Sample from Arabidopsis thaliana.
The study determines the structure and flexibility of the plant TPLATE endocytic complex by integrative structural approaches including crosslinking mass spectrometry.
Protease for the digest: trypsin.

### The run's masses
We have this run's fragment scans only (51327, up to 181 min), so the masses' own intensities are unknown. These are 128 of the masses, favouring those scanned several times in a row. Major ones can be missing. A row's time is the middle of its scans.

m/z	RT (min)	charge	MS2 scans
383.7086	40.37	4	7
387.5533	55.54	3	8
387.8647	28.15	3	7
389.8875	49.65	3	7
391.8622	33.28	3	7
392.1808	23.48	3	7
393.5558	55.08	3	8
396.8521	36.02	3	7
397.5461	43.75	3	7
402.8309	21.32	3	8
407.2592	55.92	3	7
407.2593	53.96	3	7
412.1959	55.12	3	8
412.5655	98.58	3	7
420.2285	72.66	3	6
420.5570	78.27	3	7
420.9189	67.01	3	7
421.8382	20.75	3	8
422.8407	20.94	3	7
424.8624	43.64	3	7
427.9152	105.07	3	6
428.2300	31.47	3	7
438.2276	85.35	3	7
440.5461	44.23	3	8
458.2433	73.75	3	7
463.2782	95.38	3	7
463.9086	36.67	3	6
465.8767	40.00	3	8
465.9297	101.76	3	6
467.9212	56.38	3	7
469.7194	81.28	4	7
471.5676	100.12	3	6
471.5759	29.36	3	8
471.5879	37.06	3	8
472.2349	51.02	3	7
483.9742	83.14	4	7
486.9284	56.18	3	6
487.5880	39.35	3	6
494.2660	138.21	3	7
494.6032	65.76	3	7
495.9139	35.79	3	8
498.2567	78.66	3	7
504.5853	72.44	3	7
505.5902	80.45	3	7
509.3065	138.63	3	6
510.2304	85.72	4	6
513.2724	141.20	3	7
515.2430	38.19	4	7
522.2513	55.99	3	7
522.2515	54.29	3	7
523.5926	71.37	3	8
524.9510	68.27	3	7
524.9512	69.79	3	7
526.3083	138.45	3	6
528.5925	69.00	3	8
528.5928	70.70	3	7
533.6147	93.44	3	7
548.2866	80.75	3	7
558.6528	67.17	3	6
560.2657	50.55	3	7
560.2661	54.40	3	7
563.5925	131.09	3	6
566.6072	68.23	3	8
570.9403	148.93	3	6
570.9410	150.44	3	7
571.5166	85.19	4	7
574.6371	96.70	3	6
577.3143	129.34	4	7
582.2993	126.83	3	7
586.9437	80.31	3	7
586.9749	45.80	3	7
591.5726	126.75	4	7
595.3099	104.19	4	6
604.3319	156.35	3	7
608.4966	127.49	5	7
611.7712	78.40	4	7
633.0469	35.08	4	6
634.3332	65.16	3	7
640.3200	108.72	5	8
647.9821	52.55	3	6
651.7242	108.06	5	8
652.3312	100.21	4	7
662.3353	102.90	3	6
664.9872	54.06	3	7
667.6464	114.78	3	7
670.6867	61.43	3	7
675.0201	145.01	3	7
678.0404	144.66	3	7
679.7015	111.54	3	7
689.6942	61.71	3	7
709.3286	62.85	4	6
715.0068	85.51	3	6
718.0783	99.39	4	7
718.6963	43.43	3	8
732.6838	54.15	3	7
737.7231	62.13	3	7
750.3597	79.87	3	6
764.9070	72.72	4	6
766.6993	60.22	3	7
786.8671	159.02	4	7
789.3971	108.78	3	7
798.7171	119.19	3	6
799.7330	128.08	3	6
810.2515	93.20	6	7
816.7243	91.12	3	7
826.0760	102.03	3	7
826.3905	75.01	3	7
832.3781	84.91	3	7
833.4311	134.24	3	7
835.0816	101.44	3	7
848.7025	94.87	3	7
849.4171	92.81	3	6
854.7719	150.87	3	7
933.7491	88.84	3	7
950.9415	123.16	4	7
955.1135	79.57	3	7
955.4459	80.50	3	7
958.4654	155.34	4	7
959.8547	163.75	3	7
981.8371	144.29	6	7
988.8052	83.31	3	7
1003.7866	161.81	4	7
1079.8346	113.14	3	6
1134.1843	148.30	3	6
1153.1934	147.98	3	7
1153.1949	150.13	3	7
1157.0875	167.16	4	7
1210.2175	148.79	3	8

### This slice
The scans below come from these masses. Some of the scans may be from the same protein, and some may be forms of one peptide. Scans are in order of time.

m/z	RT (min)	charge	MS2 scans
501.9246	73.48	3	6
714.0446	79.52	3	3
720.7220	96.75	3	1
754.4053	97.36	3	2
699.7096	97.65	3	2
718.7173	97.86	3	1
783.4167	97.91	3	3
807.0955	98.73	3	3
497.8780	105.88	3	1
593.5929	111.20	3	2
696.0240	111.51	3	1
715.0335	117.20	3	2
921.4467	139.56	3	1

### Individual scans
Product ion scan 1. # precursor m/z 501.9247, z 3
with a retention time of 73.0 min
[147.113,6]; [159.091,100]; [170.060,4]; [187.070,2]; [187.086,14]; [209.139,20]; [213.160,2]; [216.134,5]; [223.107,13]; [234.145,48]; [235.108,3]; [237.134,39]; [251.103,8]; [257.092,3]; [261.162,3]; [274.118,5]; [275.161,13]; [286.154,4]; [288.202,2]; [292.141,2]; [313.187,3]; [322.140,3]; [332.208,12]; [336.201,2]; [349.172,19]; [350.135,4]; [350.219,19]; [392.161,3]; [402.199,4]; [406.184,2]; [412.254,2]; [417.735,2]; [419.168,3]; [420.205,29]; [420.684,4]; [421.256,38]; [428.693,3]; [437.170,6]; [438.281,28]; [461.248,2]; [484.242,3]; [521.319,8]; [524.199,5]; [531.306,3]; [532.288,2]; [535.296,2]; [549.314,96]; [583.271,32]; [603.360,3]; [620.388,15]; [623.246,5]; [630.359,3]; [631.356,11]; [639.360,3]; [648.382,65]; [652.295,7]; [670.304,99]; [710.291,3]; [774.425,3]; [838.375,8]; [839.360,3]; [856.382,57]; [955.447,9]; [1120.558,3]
Assignment: HVLAQVWSYADSK (confidence 99%)
Source protein: Calcium-binding EF hand family protein (AN1_LOCUS2300, A0A654ECX6)
Fragment assignments: y(1) = 147.11, imm. W = 159.09, int(AD) = 187.07, a(2) = 209.14, int(VL) = 213.16, y(2)-H2O = 216.13, int(SY-CO) = 223.11, y(2) = 234.15, int(YA) = 235.11, b(2) = 237.13, int(SY) = 251.10, int(WS) = 274.12, b(5)^2+ = 275.16, int(VW) = 286.15, y(5)^2+ = 292.14, int(LAQ) = 313.19, int(SYA) = 322.14, b(3)-H2O = 332.21, y(3) = 349.17, int(YAD) = 350.14, b(3) = 350.22, y(4)-H2O = 402.20, int(VLAQ) = 412.25, b(7)^2+ = 417.74, y(4) = 420.21, b(4) = 421.26, y(7)^2+ = 428.69, int(SYAD) = 437.17, b(8)^2+ = 461.25, a(5) = 521.32, b(5)-H2O = 531.31, b(5)-NH3 = 532.29, b(5) = 549.31, y(5) = 583.27, a(6) = 620.39, b(6)-NH3 = 631.36, b(6) = 648.38, y(6)-H2O = 652.30, y(6) = 670.30, y(7)-H2O = 838.38, y(7)-NH3 = 839.36, y(7) = 856.38, y(8) = 955.45

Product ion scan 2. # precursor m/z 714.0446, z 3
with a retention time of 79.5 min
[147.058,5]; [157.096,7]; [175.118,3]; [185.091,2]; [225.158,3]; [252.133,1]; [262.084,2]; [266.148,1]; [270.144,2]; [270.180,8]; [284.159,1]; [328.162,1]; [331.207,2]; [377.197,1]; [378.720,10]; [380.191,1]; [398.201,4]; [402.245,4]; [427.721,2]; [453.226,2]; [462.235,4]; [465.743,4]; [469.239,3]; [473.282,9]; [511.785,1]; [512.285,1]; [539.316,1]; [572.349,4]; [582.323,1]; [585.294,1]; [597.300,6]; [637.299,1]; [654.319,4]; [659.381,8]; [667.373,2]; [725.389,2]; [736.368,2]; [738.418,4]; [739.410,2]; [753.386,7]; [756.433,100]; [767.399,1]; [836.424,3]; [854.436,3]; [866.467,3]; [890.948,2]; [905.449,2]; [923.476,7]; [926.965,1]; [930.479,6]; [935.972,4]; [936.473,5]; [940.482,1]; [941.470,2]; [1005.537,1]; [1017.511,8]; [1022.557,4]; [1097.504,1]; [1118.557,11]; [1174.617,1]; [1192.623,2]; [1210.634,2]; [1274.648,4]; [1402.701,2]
Assignment: unknown

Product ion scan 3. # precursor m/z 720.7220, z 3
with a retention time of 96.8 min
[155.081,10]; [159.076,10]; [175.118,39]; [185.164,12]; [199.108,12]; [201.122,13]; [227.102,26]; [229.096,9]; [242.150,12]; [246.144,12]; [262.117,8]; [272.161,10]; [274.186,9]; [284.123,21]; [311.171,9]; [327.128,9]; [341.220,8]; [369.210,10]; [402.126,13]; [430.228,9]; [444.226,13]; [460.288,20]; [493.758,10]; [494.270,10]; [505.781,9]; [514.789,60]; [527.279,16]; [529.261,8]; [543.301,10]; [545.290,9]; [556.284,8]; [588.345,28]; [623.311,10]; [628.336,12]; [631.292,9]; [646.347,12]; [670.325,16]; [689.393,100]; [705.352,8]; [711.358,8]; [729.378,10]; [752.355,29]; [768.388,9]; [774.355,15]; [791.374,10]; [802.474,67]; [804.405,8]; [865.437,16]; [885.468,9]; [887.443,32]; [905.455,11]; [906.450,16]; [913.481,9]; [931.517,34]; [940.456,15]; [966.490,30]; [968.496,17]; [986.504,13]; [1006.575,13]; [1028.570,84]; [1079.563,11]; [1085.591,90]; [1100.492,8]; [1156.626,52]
Assignment: TGISSVTTGTVAGPEITQSVVR (confidence 99%)
Source protein: Calcium-binding EF hand family protein (AN1_LOCUS2300, A0A654ECX6)
Fragment assignments: int(GP) = 155.08, b(2) = 159.08, y(1) = 175.12, int(PE-CO) = 199.11, int(IS) = 201.12, int(PE) = 227.10, b(3) = 272.16, y(2) = 274.19, int(GPE) = 284.12, int(ITQS) = 430.23, y(4) = 460.29, y(9)-H2O^2+ = 505.78, y(9)^2+ = 514.79, b(6)-H2O = 527.28, y(10)^2+ = 543.30, b(6) = 545.29, y(5) = 588.35, b(7)-H2O = 628.34, b(7) = 646.35, y(6) = 689.39, b(8)-H2O = 729.38, y(7) = 802.47, b(9) = 804.41, b(10)-H2O = 887.44, b(10) = 905.46, y(8) = 931.52, b(11)-H2O = 986.50, y(9) = 1028.57, y(10) = 1085.59, y(11) = 1156.63

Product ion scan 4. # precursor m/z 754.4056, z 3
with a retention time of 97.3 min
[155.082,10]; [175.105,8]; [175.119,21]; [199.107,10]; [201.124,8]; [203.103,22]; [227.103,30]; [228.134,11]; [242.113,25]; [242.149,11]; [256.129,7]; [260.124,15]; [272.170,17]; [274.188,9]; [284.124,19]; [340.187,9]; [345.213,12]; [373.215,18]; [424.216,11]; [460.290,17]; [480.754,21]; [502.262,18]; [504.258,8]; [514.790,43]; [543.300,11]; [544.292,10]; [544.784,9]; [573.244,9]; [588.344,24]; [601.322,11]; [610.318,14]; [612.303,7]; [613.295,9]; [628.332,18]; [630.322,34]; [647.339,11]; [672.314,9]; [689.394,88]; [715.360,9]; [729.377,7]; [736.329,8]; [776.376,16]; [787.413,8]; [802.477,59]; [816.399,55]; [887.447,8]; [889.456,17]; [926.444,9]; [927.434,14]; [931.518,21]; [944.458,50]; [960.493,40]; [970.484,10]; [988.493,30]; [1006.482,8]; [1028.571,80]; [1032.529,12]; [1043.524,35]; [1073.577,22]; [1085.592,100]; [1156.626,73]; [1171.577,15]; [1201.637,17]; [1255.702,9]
Against scan 3, this peptide measures about 101.05 Da heavier. The peaks in common include that scan's y(6), y(7), y(8), y(9), y(9)^2+, y(10), y(10)^2+ and y(11). Shifted by that mass: scan 3's b(2) to 260.12 (b(3) here).
Assignment: TTGISSVTTGTVAGPEITQSVVR (confidence 99%)
Source protein: Calcium-binding EF hand family protein (AN1_LOCUS2300, A0A654ECX6)
Fragment assignments: int(GP) = 155.08, a(2) = 175.11, y(1) = 175.12, int(PE-CO) = 199.11, int(IS) = 201.12, b(2) = 203.10, int(PE) = 227.10, int(VAG) = 228.13, b(3)-H2O = 242.11, b(3) = 260.12, y(2) = 274.19, int(GPE) = 284.12, int(PEI) = 340.19, y(4) = 460.29, y(9)^2+ = 514.79, y(10)^2+ = 543.30, y(5) = 588.34, b(7)-H2O = 628.33, y(6) = 689.39, b(8)-H2O = 729.38, y(7) = 802.48, b(10)-H2O = 887.45, y(8) = 931.52, b(11)-H2O = 988.49, y(9) = 1028.57, y(10) = 1085.59, y(11) = 1156.63, y(12) = 1255.70

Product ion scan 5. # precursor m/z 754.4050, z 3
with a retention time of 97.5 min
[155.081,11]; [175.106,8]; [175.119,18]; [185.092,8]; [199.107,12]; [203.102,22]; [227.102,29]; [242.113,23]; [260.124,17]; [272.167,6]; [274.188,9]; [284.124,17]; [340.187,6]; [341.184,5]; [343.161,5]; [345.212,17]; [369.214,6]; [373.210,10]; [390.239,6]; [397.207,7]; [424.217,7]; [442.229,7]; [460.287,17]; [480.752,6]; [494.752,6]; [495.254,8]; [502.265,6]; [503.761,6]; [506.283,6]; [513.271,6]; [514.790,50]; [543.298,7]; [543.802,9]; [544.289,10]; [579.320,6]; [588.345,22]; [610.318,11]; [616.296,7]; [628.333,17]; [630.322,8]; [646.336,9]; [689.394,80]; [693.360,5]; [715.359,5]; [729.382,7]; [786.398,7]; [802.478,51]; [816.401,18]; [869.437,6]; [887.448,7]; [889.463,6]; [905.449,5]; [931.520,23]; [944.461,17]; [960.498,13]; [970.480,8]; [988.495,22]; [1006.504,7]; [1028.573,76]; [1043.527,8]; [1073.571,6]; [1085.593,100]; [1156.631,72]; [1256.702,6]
The same precursor as scan 4 and at about the same time. Recurring here: scan 4's y(6), y(7), y(8), y(9), y(9)^2+, y(10), y(10)^2+ and y(11).
Assignment: TTGISSVTTGTVAGPEITQSVVR (confidence 99%)
Source protein: Calcium-binding EF hand family protein (AN1_LOCUS2300, A0A654ECX6)
Fragment assignments: int(GP) = 155.08, a(2) = 175.11, y(1) = 175.12, b(2)-H2O = 185.09, int(PE-CO) = 199.11, b(2) = 203.10, int(PE) = 227.10, b(3)-H2O = 242.11, b(3) = 260.12, y(2) = 274.19, int(GPE) = 284.12, int(PEI) = 340.19, a(4) = 345.21, b(4) = 373.21, int(GPEI) = 397.21, b(5)-H2O = 442.23, y(4) = 460.29, y(9)^2+ = 514.79, y(10)^2+ = 543.30, y(10)^2+ M+1 = 543.80, y(5) = 588.35, b(7)-H2O = 628.33, b(7) = 646.34, y(6) = 689.39, b(8)-H2O = 729.38, y(7) = 802.48, b(10)-H2O = 887.45, b(10) = 905.45, y(8) = 931.52, b(11)-H2O = 988.50, b(11) = 1006.50, y(9) = 1028.57, y(10) = 1085.59, y(11) = 1156.63

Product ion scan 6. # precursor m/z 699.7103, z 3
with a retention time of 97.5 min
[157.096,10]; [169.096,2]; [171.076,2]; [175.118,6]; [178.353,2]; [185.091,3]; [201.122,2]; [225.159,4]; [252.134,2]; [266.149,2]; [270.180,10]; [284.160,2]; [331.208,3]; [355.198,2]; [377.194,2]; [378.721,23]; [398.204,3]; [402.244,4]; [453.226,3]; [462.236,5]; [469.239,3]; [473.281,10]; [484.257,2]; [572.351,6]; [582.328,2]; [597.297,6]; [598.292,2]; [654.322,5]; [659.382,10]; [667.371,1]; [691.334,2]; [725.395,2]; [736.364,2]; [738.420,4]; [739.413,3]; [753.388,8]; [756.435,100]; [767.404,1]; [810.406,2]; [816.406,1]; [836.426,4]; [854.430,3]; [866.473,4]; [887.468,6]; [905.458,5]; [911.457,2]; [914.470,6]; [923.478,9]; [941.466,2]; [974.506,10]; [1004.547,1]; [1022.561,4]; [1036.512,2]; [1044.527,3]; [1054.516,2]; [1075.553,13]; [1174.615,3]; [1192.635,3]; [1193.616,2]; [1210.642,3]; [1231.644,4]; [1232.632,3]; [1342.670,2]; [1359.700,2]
Assignment: GVLPATQAQGVTSMPSVAAGVR (confidence 99%)
Source protein: Calcium-binding EF hand family protein (AN1_LOCUS2300, A0A654ECX6)
Fragment assignments: b(2) = 157.10, int(PA) = 169.10, y(1) = 175.12, int(PS) = 185.09, int(VT) = 201.12, int(PSV-H2O) = 266.15, b(3) = 270.18, int(PSV) = 284.16, y(3) = 331.21, int(PSVA) = 355.20, y(8)^2+ = 378.72, int(PATQ) = 398.20, y(4) = 402.24, int(PATQA) = 469.24, y(5) = 473.28, y(6) = 572.35, int(PATQAQ) = 597.30, y(7) = 659.38, b(7) = 667.37, b(8) = 738.42, y(8)-NH3 = 739.41, y(8) = 756.44, b(9) = 866.47, y(9) = 887.47, y(19)-H2O^2+ = 905.46, y(19)^2+ = 914.47, y(10) = 974.51, b(11)-H2O = 1004.55, b(11) = 1022.56, y(11) = 1075.55, y(12) = 1174.62, b(13)-H2O = 1192.64, b(13)-NH3 = 1193.62, b(13) = 1210.64, y(13) = 1231.64, y(14)-NH3 = 1342.67, y(14) = 1359.70

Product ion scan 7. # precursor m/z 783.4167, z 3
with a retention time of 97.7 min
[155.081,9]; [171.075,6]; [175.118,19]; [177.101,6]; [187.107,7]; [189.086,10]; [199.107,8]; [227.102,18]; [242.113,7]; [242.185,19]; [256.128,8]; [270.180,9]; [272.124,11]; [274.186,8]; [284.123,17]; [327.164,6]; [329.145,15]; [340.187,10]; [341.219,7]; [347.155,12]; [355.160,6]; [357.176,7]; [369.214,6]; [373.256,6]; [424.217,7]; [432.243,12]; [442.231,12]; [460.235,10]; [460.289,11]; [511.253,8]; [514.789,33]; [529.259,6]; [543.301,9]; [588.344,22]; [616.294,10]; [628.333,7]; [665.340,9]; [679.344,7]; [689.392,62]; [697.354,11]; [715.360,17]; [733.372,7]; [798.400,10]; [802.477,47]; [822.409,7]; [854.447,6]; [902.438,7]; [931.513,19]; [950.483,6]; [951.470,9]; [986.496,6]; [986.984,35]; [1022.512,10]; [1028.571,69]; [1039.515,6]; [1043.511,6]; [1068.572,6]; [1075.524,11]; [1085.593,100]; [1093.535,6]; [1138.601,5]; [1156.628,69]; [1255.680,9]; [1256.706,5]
Compared with scan 4, the neutral mass is about 87.03 Da heavier. Recurring here: scan 4's y(6), y(7), y(8), y(9), y(9)^2+, y(10), y(10)^2+ and y(11). Shifted by that mass: that scan's b(3) to 347.16 (b(4) here).
Assignment: STTGISSVTTGTVAGPEITQSVVR (confidence 99%)
Source protein: Calcium-binding EF hand family protein (AN1_LOCUS2300, A0A654ECX6)
Fragment assignments: int(GP) = 155.08, b(2)-H2O = 171.08, y(1) = 175.12, int(SV) = 187.11, b(2) = 189.09, int(PE-CO) = 199.11, int(PE) = 227.10, b(3)-H2O = 272.12, y(2) = 274.19, int(GPE) = 284.12, b(4)-H2O = 329.15, int(PEI) = 340.19, b(4) = 347.16, int(AGPE) = 355.16, y(3) = 373.26, a(5) = 432.24, b(5)-H2O = 442.23, b(5) = 460.24, y(4) = 460.29, y(9)^2+ = 514.79, b(6)-H2O = 529.26, y(10)^2+ = 543.30, y(5) = 588.34, b(7)-H2O = 616.29, y(6) = 689.39, b(8)-H2O = 715.36, b(8) = 733.37, y(7) = 802.48, y(8) = 931.51, y(9) = 1028.57, y(10)-NH3 = 1068.57, b(12)-H2O = 1075.52, y(10) = 1085.59, b(12) = 1093.54, y(11) = 1156.63

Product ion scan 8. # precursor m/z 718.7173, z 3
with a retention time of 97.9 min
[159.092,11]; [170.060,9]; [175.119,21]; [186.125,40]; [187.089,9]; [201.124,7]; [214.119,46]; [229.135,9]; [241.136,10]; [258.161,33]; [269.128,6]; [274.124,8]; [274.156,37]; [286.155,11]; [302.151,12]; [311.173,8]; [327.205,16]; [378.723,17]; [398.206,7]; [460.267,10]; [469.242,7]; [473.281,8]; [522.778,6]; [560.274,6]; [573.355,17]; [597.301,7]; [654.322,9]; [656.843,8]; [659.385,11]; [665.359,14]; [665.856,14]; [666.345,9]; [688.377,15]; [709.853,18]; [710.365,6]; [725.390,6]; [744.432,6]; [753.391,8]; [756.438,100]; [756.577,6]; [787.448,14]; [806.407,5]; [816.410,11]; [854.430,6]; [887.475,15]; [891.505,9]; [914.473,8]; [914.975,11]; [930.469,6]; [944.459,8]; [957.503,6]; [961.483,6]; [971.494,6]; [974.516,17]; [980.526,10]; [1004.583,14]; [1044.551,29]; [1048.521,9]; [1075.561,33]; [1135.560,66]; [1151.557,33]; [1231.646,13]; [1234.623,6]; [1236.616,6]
Against scan 6, this peptide measures about 57.02 Da heavier. The peaks in common include that scan's y(7), y(8), y(8)^2+, y(9), y(10), y(11), y(13) and y(19)^2+. Moved by the same mass: scan 6's b(2) to 214.12, b(3) to 327.21.
Assignment: [Carbamidomethyl]-GVLPATQAQGVTSMPSVAAGVR (confidence 70%); alternatively another sequence or form (confidence 30%)
Source protein: Calcium-binding EF hand family protein (AN1_LOCUS2300, A0A654ECX6), if the peptide is right
Fragment assignments: y(1) = 175.12, a(2) = 186.13, b(2) = 214.12, b(3) = 327.21, y(8)^2+ = 378.72, int(PATQ) = 398.21, int(PATQA) = 469.24, y(5) = 473.28, int(PATQAQ) = 597.30, y(7) = 659.39, y(8) = 756.44, y(9) = 887.48, y(19)^2+ = 914.47, y(19)^2+ M+1 = 914.98, y(10) = 974.52, b(10) = 980.53, y(11) = 1075.56, y(13) = 1231.65

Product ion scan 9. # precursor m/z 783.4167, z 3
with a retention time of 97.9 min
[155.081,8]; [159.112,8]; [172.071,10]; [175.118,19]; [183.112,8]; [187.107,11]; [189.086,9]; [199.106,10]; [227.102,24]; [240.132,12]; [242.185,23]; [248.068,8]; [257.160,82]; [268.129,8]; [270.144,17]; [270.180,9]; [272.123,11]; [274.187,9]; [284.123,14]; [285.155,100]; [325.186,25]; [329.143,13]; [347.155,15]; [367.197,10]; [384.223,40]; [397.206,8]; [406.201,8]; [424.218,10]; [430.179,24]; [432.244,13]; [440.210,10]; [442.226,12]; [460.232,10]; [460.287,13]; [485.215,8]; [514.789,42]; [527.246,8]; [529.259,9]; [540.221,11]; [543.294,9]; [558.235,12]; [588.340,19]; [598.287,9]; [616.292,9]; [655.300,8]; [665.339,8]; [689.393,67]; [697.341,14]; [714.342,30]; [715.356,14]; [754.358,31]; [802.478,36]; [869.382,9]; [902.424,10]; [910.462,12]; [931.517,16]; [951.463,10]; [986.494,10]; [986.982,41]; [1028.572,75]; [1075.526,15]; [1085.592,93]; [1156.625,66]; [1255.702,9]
The same precursor as scan 7 and at about the same time. Recurring here: scan 7's y(6), y(7), y(8), y(9), y(9)^2+, y(10), y(10)^2+ and y(11).
Assignment: STTGISSVTTGTVAGPEITQSVVR (confidence 99%)
Source protein: Calcium-binding EF hand family protein (AN1_LOCUS2300, A0A654ECX6)
Fragment assignments: int(GP) = 155.08, int(SV-CO) = 159.11, y(1) = 175.12, int(SV) = 187.11, b(2) = 189.09, int(PE-CO) = 199.11, int(PE) = 227.10, y(2)-NH3 = 257.16, b(3)-H2O = 272.12, y(2) = 274.19, int(GPE) = 284.12, int(VAGP) = 325.19, b(4)-H2O = 329.14, b(4) = 347.16, int(GPEI) = 397.21, a(5) = 432.24, b(5)-H2O = 442.23, b(5) = 460.23, y(4) = 460.29, y(9)^2+ = 514.79, b(6)-H2O = 529.26, y(10)^2+ = 543.29, y(5) = 588.34, b(7)-H2O = 616.29, y(6) = 689.39, b(8)-H2O = 715.36, y(7) = 802.48, y(8) = 931.52, y(9) = 1028.57, b(12)-H2O = 1075.53, y(10) = 1085.59, y(11) = 1156.63, y(12) = 1255.70

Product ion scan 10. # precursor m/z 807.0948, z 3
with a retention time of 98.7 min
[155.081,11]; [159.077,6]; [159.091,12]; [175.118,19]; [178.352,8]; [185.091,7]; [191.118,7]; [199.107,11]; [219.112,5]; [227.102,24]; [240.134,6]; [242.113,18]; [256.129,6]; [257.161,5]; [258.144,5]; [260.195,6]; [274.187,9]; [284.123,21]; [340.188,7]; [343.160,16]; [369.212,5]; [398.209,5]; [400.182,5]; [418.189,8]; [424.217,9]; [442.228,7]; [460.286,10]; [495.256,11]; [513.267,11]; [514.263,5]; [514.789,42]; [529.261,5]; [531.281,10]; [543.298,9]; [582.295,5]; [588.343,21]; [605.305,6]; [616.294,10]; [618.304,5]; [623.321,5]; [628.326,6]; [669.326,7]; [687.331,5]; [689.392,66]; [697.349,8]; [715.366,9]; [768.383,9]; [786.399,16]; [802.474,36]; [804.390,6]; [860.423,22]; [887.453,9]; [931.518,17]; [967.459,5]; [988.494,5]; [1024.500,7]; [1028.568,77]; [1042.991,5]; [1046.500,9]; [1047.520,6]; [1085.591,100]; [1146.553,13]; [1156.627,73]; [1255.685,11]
Relative to scan 7, this peptide measures about 71.03 Da heavier. Recurring here: scan 7's y(6), y(7), y(8), y(9), y(9)^2+, y(10), y(10)^2+ and y(11). Moved by the same mass: scan 7's b(4) to 418.19 (b(5) here).
Assignment: ASTTGISSVTTGTVAGPEITQSVVR (confidence 99%)
Source protein: Calcium-binding EF hand family protein (AN1_LOCUS2300, A0A654ECX6)
Fragment assignments: int(GP) = 155.08, b(2) = 159.08, y(1) = 175.12, int(PE-CO) = 199.11, int(PE) = 227.10, int(GIS-H2O) = 240.13, b(3)-H2O = 242.11, y(2)-NH3 = 257.16, int(GIS) = 258.14, y(2) = 274.19, int(GPE) = 284.12, int(PEI) = 340.19, b(4)-H2O = 343.16, b(5)-H2O = 400.18, b(5) = 418.19, y(4) = 460.29, b(6)-H2O = 513.27, y(9)^2+ = 514.79, y(10)^2+ = 543.30, y(5) = 588.34, b(7) = 618.30, b(8)-H2O = 687.33, y(6) = 689.39, b(9)-H2O = 786.40, y(7) = 802.47, y(8) = 931.52, b(11)-H2O = 988.49, y(9) = 1028.57, y(10) = 1085.59, b(13)-H2O = 1146.55, y(11) = 1156.63, y(12) = 1255.69

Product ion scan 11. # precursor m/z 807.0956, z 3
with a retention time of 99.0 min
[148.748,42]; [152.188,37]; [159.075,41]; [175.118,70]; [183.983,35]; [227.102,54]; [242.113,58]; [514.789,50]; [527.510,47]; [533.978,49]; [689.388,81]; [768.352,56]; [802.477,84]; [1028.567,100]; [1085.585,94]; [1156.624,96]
Same precursor as scan 10 and at about the same time. Recurring here: scan 10's b(2), y(1), y(6), y(7), y(9), y(9)^2+, y(10) and y(11).
Assignment: ASTTGISSVTTGTVAGPEITQSVVR (confidence 90%)
Source protein: Calcium-binding EF hand family protein (AN1_LOCUS2300, A0A654ECX6)
Fragment assignments: b(2) = 159.08, y(1) = 175.12, int(PE) = 227.10, b(3)-H2O = 242.11, y(9)^2+ = 514.79, y(6) = 689.39, y(7) = 802.48, y(9) = 1028.57, y(10) = 1085.59, y(11) = 1156.62

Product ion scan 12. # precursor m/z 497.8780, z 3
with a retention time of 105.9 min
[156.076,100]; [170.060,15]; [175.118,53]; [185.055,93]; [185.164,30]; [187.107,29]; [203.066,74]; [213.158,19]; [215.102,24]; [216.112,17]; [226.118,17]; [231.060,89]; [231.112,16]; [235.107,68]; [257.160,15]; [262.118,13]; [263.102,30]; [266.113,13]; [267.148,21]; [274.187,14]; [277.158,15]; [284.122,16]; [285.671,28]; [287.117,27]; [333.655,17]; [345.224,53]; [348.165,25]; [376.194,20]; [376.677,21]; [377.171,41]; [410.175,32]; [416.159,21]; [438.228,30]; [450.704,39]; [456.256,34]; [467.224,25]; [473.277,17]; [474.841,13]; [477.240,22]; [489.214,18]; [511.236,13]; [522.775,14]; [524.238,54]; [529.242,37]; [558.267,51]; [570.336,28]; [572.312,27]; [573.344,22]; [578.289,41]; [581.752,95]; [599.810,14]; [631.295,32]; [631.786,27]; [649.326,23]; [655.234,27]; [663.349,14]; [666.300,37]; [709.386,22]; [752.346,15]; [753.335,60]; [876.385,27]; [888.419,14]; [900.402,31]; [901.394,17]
Assignment: DDVDFFSHLEMH (confidence 99%)
Source protein: Spliceosome-associated protein 130 A (SAP130A, P0DKL4)
Fragment assignments: y(1) = 156.08, a(2) = 203.07, b(2) = 231.06, y(2) = 287.12, y(5)^2+ = 333.66, y(6)^2+ = 377.17, y(3) = 416.16, y(7)^2+ = 450.70, int(SHLE) = 467.22, y(4)-H2O = 511.24, y(8)^2+ = 524.24, y(4) = 529.24, y(9)^2+ = 581.75, y(5) = 666.30, y(6) = 753.34, y(7) = 900.40

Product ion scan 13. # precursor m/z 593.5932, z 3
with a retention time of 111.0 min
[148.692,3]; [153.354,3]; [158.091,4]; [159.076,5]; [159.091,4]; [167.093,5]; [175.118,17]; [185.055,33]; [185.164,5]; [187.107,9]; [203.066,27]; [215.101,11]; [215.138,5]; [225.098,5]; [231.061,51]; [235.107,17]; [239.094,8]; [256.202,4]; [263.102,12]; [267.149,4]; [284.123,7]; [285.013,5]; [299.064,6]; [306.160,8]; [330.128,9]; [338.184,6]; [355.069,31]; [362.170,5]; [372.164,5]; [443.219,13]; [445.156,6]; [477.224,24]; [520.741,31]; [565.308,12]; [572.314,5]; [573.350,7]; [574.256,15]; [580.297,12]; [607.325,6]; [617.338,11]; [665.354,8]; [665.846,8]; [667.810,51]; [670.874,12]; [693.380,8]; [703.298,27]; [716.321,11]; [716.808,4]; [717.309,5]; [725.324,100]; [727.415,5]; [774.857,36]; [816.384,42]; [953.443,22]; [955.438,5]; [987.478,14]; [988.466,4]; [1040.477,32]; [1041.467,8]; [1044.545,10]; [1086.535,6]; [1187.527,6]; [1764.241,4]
Relative to scan 12, the neutral mass is about 287.15 Da heavier. Shared peaks include scan 12's b(2). Shifted by that mass: that scan's y(1) to 443.22 (y(3) here), y(2) to 574.26 (y(4) here), y(3) to 703.30 (y(5) here), y(4) to 816.38 (y(6) here), y(5) to 953.44 (y(7) here).
Assignment: DDVDFFSHLEMHMR (confidence 99%)
Source protein: Spliceosome-associated protein 130 A (SAP130A, P0DKL4)
Fragment assignments: y(1)-NH3 = 158.09, y(1) = 175.12, int(DV-CO) = 187.11, a(2) = 203.07, int(DV) = 215.10, int(SH) = 225.10, b(2) = 231.06, int(FS) = 235.11, int(DF) = 263.10, y(2) = 306.16, b(3) = 330.13, int(SHL) = 338.18, int(VDF) = 362.17, int(FSH) = 372.16, y(3) = 443.22, b(4) = 445.16, y(7)^2+ = 477.22, y(8)^2+ = 520.74, y(4) = 574.26, y(10)^2+ = 667.81, y(5) = 703.30, y(11)-H2O^2+ = 716.32, y(11)-NH3^2+ = 716.81, y(11)-NH3^2+ M+1 = 717.31, y(11)^2+ = 725.32, y(12)^2+ = 774.86, y(6) = 816.38, y(7) = 953.44, y(8) = 1040.48, y(9) = 1187.53

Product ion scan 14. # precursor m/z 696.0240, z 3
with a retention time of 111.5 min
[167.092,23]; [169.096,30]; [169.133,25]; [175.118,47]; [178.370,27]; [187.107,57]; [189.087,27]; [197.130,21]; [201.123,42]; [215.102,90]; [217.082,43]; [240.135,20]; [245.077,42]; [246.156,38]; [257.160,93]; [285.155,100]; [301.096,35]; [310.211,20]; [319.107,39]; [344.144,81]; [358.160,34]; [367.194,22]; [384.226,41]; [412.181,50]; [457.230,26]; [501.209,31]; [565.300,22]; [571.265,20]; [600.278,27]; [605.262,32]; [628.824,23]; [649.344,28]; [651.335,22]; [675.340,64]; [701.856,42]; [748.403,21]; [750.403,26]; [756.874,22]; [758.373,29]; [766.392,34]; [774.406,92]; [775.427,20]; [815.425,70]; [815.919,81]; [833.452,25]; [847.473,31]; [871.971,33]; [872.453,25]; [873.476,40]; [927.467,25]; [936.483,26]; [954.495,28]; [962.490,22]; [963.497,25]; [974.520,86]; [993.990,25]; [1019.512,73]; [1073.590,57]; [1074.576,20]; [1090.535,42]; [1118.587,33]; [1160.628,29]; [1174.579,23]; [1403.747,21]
Assignment: VDEIVQFHVGDVVTC[Carbamidomethyl]LQK (confidence 99%)
Source protein: Spliceosome-associated protein 130 A (SAP130A, P0DKL4)
Fragment assignments: a(2) = 187.11, b(2) = 215.10, y(2)-H2O = 257.16, b(3) = 344.14, int(DEI) = 358.16, b(4) = 457.23, y(5) = 649.34, y(12)^2+ = 701.86, y(6) = 748.40, y(13)-H2O^2+ = 756.87, y(14)^2+ = 815.43, y(14)^2+ M+1 = 815.92, y(7) = 847.47, y(15)^2+ = 871.97, y(16)-H2O^2+ = 927.47, y(16)^2+ = 936.48, y(8) = 962.49, y(8) M+1 = 963.50, y(17)^2+ = 993.99, y(9) = 1019.51, y(10) = 1118.59

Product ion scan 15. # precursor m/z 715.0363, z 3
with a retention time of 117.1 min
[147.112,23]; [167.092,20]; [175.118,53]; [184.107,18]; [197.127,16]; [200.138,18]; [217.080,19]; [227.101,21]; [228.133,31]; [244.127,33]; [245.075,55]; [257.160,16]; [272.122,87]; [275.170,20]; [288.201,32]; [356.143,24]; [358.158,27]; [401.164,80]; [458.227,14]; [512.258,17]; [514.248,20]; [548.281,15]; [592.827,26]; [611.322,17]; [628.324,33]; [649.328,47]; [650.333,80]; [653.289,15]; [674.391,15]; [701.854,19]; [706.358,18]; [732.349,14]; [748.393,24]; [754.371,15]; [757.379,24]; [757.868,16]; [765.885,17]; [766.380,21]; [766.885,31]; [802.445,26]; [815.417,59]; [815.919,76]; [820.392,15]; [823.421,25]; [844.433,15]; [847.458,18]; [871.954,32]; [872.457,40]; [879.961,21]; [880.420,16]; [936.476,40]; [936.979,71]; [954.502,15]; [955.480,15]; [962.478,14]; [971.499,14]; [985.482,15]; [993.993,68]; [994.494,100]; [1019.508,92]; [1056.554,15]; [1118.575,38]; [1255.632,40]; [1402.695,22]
Against scan 14, this peptide measures about 57.04 Da heavier. Recurring here: scan 14's y(8), y(9), y(10), y(12)^2+, y(14)^2+, y(15)^2+, y(16)^2+ and y(17)^2+.
Assignment: [Carbamidomethyl]-VDEIVQFHVGDVVTC[Carbamidomethyl]LQK (confidence 65%); alternatively VD[Carbamidomethyl]EIVQFHVGDVVTC[Carbamidomethyl]LQK (confidence 5%); alternatively another sequence or form (confidence 30%)
Source protein: Spliceosome-associated protein 130 A (SAP130A, P0DKL4), if the peptide is right
Fragment assignments under the best match: y(1) = 147.11, int(VQ-CO) = 200.14, int(DE-CO) = 217.08, int(VQ) = 228.13, a(2) = 244.13, int(DE) = 245.08, y(2)-H2O = 257.16, b(2) = 272.12, y(2) = 275.17, int(DEI) = 358.16, b(3) = 401.16, int(VQFH) = 512.26, b(4) = 514.25, y(4) = 548.28, y(11)^2+ = 628.32, y(5) = 649.33, y(12)^2+ = 701.85, y(6) = 748.39, y(13)-NH3^2+ = 757.38, y(13)^2+ = 765.89, y(13)^2+ M+1 = 766.38, y(13)^2+ M+2 = 766.89, y(14)^2+ = 815.42, y(14)^2+ M+1 = 815.92, y(7) = 847.46, y(15)^2+ = 871.95, y(15)^2+ M+1 = 872.46, y(16)^2+ = 936.48, y(16)^2+ M+1 = 936.98, y(8) = 962.48, y(17)-NH3^2+ = 985.48, y(17)^2+ = 993.99, y(17)^2+ M+1 = 994.49, y(9) = 1019.51, y(10) = 1118.58, y(11) = 1255.63, y(12) = 1402.70

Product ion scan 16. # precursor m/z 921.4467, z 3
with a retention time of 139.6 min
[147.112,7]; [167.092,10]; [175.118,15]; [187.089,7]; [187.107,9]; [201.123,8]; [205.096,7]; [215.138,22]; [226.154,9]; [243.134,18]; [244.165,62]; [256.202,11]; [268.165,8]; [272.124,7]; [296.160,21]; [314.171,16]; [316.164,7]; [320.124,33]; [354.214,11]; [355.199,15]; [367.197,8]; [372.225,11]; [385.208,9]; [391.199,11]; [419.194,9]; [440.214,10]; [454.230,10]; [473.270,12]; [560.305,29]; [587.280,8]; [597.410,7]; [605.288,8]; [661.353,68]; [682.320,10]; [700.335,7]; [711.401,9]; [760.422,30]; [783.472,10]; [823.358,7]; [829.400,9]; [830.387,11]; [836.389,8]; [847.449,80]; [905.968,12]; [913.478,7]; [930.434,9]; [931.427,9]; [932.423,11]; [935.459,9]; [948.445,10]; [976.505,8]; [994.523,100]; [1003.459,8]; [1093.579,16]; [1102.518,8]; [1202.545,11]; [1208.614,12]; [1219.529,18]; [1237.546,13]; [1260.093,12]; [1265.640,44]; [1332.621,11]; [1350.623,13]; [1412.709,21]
Assignment: ELAASGNGFTSDSLFGDVFSVTSTQPK (confidence 99%)
Source protein: Calcium-binding EF hand family protein (AN1_LOCUS2300, A0A654ECX6)
Fragment assignments: y(1) = 147.11, int(SV) = 187.11, int(SL) = 201.12, int(GF) = 205.10, a(2) = 215.14, y(2)-H2O = 226.15, b(2) = 243.13, y(2) = 244.17, int(GDV) = 272.12, b(3)-H2O = 296.16, b(3) = 314.17, int(FGD) = 320.12, y(3)-H2O = 354.21, y(3)-NH3 = 355.20, b(4)-H2O = 367.20, y(3) = 372.23, b(4) = 385.21, int(FGDV) = 419.19, b(5)-H2O = 454.23, y(4) = 473.27, y(5) = 560.31, y(6) = 661.35, b(8)-H2O = 682.32, b(8) = 700.34, y(7) = 760.42, y(8) = 847.45, b(10)-H2O = 930.43, b(10)-NH3 = 931.43, b(10)-NH3 M+1 = 932.42, b(10) = 948.45, y(9)-H2O = 976.51, y(9) = 994.52, y(10) = 1093.58, y(11) = 1208.61, b(13)-H2O = 1219.53, b(13) = 1237.55, y(12) = 1265.64, b(14)-H2O = 1332.62, b(14) = 1350.62, y(13) = 1412.71

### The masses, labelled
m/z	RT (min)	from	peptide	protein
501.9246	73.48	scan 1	HVLAQVWSYADSK	Calcium-binding EF hand family protein (A0A654ECX6)
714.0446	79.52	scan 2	not assigned	-
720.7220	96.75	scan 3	TGISSVTTGTVAGPEITQSVVR	Calcium-binding EF hand family protein (A0A654ECX6)
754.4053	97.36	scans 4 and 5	TTGISSVTTGTVAGPEITQSVVR	Calcium-binding EF hand family protein (A0A654ECX6)
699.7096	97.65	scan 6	GVLPATQAQGVTSMPSVAAGVR	Calcium-binding EF hand family protein (A0A654ECX6)
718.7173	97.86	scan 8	[Carbamidomethyl]-GVLPATQAQGVTSMPSVAAGVR (uncertain)	Calcium-binding EF hand family protein (A0A654ECX6), if the peptide is right
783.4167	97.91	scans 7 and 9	STTGISSVTTGTVAGPEITQSVVR	Calcium-binding EF hand family protein (A0A654ECX6)
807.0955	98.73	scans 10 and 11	ASTTGISSVTTGTVAGPEITQSVVR	Calcium-binding EF hand family protein (A0A654ECX6)
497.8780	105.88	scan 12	DDVDFFSHLEMH	SAP130A
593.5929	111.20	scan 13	DDVDFFSHLEMHMR	SAP130A
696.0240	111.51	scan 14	VDEIVQFHVGDVVTC[Carbamidomethyl]LQK	SAP130A
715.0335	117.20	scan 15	[Carbamidomethyl]-VDEIVQFHVGDVVTC[Carbamidomethyl]LQK (uncertain)	SAP130A, if the peptide is right
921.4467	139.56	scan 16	ELAASGNGFTSDSLFGDVFSVTSTQPK	Calcium-binding EF hand family protein (A0A654ECX6)

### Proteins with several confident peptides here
- Scans 1, 3, 4, 5, 6, 7, 9, 10, 11 and 16: 7 peptides of Calcium-binding EF hand family protein (AN1_LOCUS2300, A0A654ECX6). These scans cover residues 45-57, 117-138, 284-310 and 317-341 of its 1248 residues. Scan 8 may belong here too.
- Scans 12, 13 and 14: 3 peptides of Spliceosome-associated protein 130 A (SAP130A, P0DKL4). These scans cover residues 1087-1104 and 1134-1147 of its 1214 residues. Scan 15 may belong here too.